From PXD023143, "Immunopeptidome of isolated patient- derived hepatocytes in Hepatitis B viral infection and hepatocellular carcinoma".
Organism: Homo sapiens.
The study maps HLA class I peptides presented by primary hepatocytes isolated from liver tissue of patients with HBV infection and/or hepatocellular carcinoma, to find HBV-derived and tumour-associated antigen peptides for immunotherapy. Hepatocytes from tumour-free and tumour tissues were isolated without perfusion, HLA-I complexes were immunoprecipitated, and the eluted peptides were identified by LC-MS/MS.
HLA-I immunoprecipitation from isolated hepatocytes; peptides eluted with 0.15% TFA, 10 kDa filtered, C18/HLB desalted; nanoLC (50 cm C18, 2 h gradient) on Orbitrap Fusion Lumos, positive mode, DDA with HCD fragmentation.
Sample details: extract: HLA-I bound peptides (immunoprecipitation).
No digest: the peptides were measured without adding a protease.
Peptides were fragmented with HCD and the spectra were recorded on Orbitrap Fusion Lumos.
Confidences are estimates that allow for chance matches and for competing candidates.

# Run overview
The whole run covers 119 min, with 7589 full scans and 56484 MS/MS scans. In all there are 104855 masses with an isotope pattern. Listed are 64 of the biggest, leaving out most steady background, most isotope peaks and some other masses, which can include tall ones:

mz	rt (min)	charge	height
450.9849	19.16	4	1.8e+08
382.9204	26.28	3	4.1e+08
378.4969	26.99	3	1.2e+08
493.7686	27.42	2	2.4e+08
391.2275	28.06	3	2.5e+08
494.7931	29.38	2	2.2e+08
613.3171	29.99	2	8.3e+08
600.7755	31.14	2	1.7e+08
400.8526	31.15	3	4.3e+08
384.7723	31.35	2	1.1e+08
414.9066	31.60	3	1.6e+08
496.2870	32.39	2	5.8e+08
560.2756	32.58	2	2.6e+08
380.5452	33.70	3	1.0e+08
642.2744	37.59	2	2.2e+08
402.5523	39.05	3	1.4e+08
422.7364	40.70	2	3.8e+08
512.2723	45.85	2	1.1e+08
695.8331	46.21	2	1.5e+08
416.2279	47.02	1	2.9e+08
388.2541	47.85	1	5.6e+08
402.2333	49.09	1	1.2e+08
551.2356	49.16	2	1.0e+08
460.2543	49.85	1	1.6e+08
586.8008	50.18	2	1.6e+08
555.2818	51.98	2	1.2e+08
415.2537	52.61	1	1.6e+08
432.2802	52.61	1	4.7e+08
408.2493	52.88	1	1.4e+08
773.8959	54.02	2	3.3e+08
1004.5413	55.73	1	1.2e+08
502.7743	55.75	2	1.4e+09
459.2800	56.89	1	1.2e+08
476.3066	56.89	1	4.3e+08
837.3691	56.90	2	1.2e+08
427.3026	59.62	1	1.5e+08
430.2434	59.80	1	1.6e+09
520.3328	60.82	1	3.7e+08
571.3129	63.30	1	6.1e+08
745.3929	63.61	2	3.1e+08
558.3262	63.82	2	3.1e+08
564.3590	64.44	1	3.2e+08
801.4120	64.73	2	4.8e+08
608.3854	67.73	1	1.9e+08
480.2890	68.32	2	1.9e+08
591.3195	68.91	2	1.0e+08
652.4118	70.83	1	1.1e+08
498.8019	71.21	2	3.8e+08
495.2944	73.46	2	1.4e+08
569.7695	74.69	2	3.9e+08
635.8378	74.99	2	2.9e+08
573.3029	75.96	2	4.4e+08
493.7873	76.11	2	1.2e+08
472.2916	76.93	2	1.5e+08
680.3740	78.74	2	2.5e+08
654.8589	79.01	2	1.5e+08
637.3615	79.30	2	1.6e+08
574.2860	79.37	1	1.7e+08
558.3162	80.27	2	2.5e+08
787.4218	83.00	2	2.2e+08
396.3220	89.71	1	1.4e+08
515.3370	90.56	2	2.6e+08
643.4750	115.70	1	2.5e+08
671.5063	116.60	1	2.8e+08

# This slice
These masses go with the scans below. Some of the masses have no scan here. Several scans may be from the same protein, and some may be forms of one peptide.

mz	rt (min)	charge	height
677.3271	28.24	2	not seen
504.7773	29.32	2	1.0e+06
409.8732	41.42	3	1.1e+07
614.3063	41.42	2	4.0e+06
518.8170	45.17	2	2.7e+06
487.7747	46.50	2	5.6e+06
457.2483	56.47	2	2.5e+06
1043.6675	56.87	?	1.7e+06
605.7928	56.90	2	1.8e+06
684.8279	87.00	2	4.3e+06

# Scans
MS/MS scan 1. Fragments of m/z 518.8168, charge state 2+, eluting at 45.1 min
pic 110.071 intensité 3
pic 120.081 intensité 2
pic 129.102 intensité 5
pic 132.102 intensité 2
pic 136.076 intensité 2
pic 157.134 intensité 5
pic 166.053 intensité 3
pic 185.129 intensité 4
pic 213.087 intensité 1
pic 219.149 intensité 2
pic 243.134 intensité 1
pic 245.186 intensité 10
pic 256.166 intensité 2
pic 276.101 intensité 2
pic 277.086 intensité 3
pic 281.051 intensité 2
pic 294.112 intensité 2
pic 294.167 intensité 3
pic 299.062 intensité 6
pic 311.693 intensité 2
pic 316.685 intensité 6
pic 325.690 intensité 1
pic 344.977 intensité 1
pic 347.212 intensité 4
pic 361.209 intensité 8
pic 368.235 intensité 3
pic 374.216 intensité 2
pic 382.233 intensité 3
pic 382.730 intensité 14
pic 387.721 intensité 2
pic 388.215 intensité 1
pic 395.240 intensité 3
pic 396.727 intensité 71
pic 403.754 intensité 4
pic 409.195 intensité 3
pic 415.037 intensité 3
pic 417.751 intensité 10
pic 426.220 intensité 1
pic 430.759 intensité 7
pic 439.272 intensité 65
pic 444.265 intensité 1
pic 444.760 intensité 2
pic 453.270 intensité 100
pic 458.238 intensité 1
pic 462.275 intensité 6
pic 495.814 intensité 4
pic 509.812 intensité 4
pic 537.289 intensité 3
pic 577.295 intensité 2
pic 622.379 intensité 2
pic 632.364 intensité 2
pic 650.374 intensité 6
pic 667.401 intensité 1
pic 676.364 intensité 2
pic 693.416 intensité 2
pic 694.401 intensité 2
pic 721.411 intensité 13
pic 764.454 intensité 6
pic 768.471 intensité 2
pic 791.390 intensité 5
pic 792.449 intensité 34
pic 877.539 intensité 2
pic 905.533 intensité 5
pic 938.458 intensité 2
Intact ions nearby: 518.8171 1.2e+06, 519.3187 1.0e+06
Peak assignments: 110.07 imm(H); 132.10 y1; 157.13 LA-CO internal; 185.13 LA internal; 245.19 y2; 256.17 LAA internal; 294.17 b2; 316.69 b5-H2O++; 325.69 b5++; 361.21 b6++; 387.72 b7-H2O++; 388.22 b7-NH3++; 396.73 b7++; 409.20 b3; 444.27 b8-H2O++; 444.76 b8-NH3++; 453.27 b8++; 509.81 prec-H2O++; 537.29 b4; 622.38 a5; 632.36 b5-H2O; 650.37 b5; 693.42 a6; 721.41 b6; 764.45 a7; 792.45 b7; 877.54 a8; 905.53 b8
Sequences that fit:
- HRDKLAAIL (almost certain)
Source protein: Stabilin-1 (STAB1, Q9NY15)

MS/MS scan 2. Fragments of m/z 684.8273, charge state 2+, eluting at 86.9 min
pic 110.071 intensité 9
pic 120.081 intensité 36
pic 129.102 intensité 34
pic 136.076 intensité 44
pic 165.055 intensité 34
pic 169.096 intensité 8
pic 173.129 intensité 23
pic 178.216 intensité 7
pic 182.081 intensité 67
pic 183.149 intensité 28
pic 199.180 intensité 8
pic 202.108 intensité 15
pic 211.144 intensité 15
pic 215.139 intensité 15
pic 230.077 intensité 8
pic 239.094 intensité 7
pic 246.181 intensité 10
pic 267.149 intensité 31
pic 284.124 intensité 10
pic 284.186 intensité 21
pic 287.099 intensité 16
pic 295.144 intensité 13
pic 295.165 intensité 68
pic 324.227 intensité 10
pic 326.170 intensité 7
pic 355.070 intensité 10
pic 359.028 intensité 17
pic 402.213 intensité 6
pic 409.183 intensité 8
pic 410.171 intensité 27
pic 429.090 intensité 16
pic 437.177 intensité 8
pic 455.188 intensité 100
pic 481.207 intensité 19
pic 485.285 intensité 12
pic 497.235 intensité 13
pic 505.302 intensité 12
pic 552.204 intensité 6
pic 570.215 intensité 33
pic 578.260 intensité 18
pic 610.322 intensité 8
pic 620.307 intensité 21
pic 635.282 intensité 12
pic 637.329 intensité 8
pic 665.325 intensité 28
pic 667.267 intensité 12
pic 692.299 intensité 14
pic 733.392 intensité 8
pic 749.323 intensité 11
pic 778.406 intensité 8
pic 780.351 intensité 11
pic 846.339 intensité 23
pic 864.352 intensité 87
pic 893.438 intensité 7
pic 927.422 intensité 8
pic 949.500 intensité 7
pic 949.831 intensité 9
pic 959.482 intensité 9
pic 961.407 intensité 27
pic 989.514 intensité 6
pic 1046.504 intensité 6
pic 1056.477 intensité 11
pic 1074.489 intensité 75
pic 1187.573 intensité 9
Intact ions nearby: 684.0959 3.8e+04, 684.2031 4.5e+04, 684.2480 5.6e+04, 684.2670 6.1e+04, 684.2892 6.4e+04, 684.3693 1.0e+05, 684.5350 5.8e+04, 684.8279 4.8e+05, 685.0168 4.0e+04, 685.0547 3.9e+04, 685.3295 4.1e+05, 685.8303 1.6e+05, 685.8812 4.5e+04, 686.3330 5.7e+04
Peak assignments: 120.08 imm(F); 136.08 imm(Y); 169.10 PA internal; 182.08 y1; 183.15 PI-CO internal; 211.14 PI internal; 230.08 GGD internal; 267.15 a2; 284.12 DPA internal; 287.10 GGGD internal; 295.14 b2; 295.17 y2; 324.23 PIL internal; 326.17 DPI internal; 410.17 b3; 455.19 PAGGGD internal; 505.30 y4; 578.26 b5; 635.28 b6; 692.30 b7; 749.32 b8; 846.34 b9-H2O; 864.35 b9; 959.48 y10; 961.41 b10; 1056.48 b11-H2O; 1074.49 b11; 1187.57 b12
Sequences that fit:
- FFDPAGGGDPILY (almost certain)
Source protein: Cytochrome c oxidase subunit 1 (MT-CO1, P00395)

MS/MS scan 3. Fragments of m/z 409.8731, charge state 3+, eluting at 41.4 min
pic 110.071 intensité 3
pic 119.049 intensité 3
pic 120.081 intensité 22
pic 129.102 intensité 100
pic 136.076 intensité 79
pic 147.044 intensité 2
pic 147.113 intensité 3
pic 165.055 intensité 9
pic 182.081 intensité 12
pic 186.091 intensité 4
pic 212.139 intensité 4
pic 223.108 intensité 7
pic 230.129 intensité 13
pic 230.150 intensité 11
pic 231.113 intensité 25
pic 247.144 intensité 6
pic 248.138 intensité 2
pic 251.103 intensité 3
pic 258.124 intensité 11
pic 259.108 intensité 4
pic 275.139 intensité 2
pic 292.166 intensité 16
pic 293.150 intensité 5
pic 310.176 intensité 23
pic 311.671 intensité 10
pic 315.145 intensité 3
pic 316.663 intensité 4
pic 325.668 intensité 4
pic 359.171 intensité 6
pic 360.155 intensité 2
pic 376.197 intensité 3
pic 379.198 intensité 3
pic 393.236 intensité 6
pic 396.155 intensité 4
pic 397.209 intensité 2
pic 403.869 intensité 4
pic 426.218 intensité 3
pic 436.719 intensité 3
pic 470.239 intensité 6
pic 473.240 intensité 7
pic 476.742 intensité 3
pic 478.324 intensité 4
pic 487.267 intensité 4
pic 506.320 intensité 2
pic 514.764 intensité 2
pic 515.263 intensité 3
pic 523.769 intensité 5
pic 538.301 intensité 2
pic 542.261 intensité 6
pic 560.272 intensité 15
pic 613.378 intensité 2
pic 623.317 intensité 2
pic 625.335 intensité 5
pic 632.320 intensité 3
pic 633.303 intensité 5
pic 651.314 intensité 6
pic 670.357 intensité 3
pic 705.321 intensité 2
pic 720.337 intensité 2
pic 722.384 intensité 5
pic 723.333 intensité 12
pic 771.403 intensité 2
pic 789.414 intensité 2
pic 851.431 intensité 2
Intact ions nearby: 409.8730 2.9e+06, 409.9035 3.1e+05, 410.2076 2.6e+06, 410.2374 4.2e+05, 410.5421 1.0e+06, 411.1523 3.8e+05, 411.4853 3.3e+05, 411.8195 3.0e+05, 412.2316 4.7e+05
Peak assignments: 120.08 imm(F); 136.08 imm(Y); 182.08 y1; 212.14 TK-H2O internal; 223.11 YS-CO internal; 230.15 TK internal; 248.14 a2; 251.10 YS internal; 258.12 b2-H2O; 259.11 b2-NH3; 292.17 y2-H2O; 293.15 y2-NH3; 310.18 y2; 325.67 b5-H2O++; 359.17 b3-H2O; 360.16 b3-NH3; 379.20 KYS internal; 403.87 prec-H2O+++; 426.22 y6++; 473.24 y3; 476.74 y7++; 487.27 b4-H2O; 514.76 b8-H2O++; 515.26 b8-H2O++ isotope; 523.77 b8++; 542.26 y4-H2O; 560.27 y4; 651.31 b5-NH3; 705.32 y5-H2O; 723.33 y5; 851.43 y6
Sequences that fit:
- QFTKYSYKY (almost certain)
Source protein: Stabilin-1 (STAB1, Q9NY15)

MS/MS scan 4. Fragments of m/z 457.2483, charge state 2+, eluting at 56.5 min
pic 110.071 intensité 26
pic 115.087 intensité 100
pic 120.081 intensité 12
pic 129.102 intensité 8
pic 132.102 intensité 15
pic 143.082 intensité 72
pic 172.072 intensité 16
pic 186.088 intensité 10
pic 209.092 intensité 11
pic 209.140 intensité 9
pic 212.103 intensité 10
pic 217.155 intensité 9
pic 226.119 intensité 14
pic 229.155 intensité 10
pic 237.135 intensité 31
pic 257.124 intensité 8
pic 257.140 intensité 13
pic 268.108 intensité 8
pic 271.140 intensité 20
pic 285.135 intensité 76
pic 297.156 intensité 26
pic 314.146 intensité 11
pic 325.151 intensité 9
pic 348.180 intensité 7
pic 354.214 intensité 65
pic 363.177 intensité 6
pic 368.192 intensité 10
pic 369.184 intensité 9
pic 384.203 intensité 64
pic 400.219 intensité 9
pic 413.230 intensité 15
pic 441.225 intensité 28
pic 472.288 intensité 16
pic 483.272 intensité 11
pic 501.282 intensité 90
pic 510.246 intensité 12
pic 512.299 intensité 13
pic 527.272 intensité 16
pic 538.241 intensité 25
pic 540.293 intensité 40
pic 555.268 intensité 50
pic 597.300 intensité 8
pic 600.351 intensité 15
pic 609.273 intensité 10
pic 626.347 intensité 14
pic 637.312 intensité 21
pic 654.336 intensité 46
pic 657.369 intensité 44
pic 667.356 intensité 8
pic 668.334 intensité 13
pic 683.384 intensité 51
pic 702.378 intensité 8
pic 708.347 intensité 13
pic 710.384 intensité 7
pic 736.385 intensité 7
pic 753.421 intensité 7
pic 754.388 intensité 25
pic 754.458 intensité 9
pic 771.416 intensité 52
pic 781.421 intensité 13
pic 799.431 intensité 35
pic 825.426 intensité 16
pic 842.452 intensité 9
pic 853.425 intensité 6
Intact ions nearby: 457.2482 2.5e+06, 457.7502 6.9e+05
Peak assignments: 110.07 imm(H); 115.09 a2; 120.08 imm(F); 143.08 b2; 217.16 y2; 257.12 b3; 271.14 NGV internal; 314.15 b4; 354.21 y3; 384.20 VFH internal; 441.23 GVFH internal; 483.27 y4-H2O; 501.28 y4; 600.35 y5; 657.37 y6; 754.39 y7-NH3; 771.42 y7; 825.43 y8-NH3; 842.45 y8
Sequences that fit:
- AANGVFHVV (almost certain)
Source protein: Stabilin-1 (STAB1, Q9NY15)

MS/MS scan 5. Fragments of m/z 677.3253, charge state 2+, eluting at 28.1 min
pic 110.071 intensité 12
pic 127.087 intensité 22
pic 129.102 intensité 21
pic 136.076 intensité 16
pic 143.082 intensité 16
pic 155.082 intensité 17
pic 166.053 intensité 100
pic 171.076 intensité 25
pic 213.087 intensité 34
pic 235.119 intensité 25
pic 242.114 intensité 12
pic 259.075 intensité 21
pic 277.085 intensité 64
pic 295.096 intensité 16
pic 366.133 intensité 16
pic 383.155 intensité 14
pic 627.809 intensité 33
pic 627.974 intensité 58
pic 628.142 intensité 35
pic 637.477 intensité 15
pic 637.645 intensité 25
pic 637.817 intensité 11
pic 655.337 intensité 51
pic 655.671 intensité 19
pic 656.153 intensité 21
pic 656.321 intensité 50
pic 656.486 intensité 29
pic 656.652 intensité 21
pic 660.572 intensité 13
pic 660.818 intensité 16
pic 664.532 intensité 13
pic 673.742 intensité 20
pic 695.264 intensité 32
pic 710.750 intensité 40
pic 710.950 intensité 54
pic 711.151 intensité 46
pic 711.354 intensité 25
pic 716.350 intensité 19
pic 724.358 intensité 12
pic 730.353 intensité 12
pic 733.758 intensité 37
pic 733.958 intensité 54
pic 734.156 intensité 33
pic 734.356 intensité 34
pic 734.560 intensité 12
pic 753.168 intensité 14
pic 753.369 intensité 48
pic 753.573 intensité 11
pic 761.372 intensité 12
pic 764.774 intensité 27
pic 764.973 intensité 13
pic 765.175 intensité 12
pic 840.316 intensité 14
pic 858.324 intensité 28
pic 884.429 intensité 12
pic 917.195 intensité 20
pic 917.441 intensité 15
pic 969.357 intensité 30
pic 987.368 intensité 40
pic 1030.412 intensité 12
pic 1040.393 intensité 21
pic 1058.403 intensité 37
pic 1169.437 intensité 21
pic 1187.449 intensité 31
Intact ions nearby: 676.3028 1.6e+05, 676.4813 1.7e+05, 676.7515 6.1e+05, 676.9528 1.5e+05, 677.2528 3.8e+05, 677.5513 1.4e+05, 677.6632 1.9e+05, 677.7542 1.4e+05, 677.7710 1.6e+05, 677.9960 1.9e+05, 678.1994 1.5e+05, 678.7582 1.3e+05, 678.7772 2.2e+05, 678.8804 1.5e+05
Peak assignments: nothing assigned
Sequences that fit: none found

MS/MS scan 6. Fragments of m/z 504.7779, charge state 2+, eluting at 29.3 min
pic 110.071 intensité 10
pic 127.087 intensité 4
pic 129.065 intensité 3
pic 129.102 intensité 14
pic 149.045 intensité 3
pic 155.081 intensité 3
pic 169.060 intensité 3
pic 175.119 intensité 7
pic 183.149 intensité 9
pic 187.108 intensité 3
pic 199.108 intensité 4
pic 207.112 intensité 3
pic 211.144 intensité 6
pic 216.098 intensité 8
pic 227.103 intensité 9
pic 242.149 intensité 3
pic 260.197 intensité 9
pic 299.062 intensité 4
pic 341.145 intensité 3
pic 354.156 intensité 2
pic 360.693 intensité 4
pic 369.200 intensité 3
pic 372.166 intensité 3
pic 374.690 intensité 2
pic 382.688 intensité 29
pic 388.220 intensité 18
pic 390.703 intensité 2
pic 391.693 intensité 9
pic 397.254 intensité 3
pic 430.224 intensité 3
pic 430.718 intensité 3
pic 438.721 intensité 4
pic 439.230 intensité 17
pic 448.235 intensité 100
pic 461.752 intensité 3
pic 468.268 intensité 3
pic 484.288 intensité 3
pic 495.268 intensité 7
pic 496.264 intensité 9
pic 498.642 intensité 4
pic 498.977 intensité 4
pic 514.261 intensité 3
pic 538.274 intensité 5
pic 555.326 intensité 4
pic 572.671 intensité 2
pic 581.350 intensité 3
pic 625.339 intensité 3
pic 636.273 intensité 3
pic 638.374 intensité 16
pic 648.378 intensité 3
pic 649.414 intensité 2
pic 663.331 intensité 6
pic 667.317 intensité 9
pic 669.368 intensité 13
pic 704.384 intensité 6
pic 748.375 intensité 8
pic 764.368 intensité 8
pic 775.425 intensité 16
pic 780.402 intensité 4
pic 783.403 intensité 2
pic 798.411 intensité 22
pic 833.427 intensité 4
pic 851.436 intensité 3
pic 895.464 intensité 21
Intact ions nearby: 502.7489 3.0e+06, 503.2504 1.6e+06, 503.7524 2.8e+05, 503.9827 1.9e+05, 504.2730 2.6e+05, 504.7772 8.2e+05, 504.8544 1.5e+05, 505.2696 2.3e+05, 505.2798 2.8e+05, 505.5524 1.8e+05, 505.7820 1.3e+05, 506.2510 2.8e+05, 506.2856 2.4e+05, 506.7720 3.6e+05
Peak assignments: 110.07 imm(H); 183.15 a2; 199.11 PE-CO internal; 211.14 b2; 227.10 PE internal; 260.20 y2; 341.15 PEN internal; 390.70 y7-H2O++; 397.25 y3; 430.22 b8-H2O++; 430.72 b8-NH3++; 439.23 b8++; 448.24 y8++; 484.29 y4; 496.26 prec-NH3++; 555.33 y5; 636.27 PENASH internal; 669.37 y6; 780.40 y7-H2O; 798.41 y7; 895.46 y8
Sequences that fit:
- LPENASHKL (almost certain)
Source protein: Arginyl-tRNA--protein transferase 1 (ATE1, O95260)

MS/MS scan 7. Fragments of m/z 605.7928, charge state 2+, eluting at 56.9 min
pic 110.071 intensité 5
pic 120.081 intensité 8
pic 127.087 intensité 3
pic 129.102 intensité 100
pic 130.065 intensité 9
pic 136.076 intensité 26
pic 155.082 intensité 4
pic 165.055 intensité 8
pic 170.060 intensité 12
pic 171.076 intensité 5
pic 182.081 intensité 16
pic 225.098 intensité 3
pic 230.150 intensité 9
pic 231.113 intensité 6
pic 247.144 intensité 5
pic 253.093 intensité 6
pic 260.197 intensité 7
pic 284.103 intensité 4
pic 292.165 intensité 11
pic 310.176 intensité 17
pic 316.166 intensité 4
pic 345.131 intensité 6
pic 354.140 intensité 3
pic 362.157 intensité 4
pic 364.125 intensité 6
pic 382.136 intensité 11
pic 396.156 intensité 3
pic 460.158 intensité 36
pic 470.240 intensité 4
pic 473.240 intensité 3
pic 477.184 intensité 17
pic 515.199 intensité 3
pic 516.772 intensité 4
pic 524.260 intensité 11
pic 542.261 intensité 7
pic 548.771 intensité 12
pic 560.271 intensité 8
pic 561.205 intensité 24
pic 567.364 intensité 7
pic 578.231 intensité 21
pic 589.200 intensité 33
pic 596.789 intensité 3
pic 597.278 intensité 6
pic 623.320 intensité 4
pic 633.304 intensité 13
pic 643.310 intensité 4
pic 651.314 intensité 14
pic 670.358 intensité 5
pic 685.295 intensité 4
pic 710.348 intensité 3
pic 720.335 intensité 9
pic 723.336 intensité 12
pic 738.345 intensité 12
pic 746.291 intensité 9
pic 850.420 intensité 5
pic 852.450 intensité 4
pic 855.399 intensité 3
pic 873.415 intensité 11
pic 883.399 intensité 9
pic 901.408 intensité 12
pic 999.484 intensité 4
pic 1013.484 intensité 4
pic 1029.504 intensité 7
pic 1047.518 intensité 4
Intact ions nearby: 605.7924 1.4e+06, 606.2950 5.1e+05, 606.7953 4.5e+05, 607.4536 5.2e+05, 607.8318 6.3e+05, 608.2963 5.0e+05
Relative to scan 3, this peptide measures about 17.03 Da lighter. Shared peaks include that scan's y1, y2, y3, y4 and y5.
Peak assignments: 120.08 imm(F); 136.08 imm(Y); 182.08 y1; 231.11 a2; 292.17 y2-H2O; 310.18 y2; 470.24 b4-H2O; 473.24 y3; 542.26 y4-H2O; 560.27 y4; 596.79 prec-H2O++; 597.28 prec-NH3++; 623.32 a5; 633.30 b5-H2O; 651.31 b5; 710.35 a6; 720.34 b6-H2O; 723.34 y5; 738.35 b6; 873.42 a7; 883.40 b7-H2O; 901.41 b7; 1029.50 b8
Sequences that fit:
- [Gln->pyro-Glu]-QFTKYSYKY (almost certain)
Source protein: Stabilin-1 (STAB1, Q9NY15)

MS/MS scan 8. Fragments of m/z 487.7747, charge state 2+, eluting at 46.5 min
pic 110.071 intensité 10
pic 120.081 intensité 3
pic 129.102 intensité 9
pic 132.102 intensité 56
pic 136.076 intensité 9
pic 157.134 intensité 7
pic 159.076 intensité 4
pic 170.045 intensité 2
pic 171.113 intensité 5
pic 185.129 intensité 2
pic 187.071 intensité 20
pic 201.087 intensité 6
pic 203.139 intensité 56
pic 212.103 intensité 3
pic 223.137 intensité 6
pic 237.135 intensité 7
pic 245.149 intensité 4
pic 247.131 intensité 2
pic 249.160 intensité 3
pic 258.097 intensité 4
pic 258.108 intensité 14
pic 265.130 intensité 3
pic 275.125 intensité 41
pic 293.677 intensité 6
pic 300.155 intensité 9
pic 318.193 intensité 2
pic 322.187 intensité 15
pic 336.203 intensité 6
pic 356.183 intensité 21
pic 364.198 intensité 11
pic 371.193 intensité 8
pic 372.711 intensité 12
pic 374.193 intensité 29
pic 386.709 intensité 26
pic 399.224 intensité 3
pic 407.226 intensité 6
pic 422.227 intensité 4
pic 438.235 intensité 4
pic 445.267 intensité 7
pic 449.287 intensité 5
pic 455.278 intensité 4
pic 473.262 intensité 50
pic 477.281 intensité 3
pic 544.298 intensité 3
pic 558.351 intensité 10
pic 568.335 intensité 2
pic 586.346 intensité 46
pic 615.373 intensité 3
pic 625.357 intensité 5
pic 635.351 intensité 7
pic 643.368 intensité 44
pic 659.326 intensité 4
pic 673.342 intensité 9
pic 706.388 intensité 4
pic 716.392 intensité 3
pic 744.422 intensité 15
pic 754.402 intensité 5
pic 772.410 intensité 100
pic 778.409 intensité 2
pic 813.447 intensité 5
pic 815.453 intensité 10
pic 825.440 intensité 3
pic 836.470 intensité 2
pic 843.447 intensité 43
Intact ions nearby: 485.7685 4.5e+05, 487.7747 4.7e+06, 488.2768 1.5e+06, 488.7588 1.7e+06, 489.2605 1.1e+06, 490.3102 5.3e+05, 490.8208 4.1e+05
Peak assignments: 110.07 imm(H); 132.10 y1; 159.08 GE-CO internal; 171.11 LG internal; 185.13 y2-H2O; 187.07 GE internal; 201.09 EA internal; 203.14 y2; 237.14 b4++; 247.13 a2; 258.11 GEA internal; 275.13 b2; 293.68 b5++; 300.16 LGE internal; 322.19 b6++; 336.20 HVV internal; 356.18 b3-H2O; 371.19 y4-H2O; 374.19 b3; 386.71 b7++; 399.22 VLGE internal; 422.23 b8++; 445.27 a4; 449.29 HVVL internal; 473.26 b4; 558.35 a5; 568.34 b5-H2O; 586.35 b5; 615.37 a6; 625.36 b6-H2O; 643.37 b6; 754.40 b7-H2O; 772.41 b7; 815.45 a8; 825.44 b8-H2O; 843.45 b8
Sequences that fit:
- HHVVLGEAL (almost certain)
Source protein: Stabilin-1 (STAB1, Q9NY15)

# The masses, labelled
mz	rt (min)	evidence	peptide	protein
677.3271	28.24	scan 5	no label	-
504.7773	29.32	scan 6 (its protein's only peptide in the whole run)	LPENASHKL	ATE1 (rests on one peptide)
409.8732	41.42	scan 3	QFTKYSYKY	STAB1
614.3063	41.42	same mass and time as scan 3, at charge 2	QFTKYSYKY	STAB1
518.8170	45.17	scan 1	HRDKLAAIL	STAB1
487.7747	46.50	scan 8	HHVVLGEAL	STAB1
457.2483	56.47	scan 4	AANGVFHVV	STAB1
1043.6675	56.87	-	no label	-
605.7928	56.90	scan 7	[Gln->pyro-Glu]-QFTKYSYKY	STAB1
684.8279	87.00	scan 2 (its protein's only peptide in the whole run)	FFDPAGGGDPILY	MT-CO1 (rests on one peptide)

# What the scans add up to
- Scans 1, 3, 4, 7 and 8: 4 peptides of Stabilin-1 (STAB1, Q9NY15). These scans cover residues 457-465, 482-490, 1189-1197 and 1787-1795 of its 2570 residues.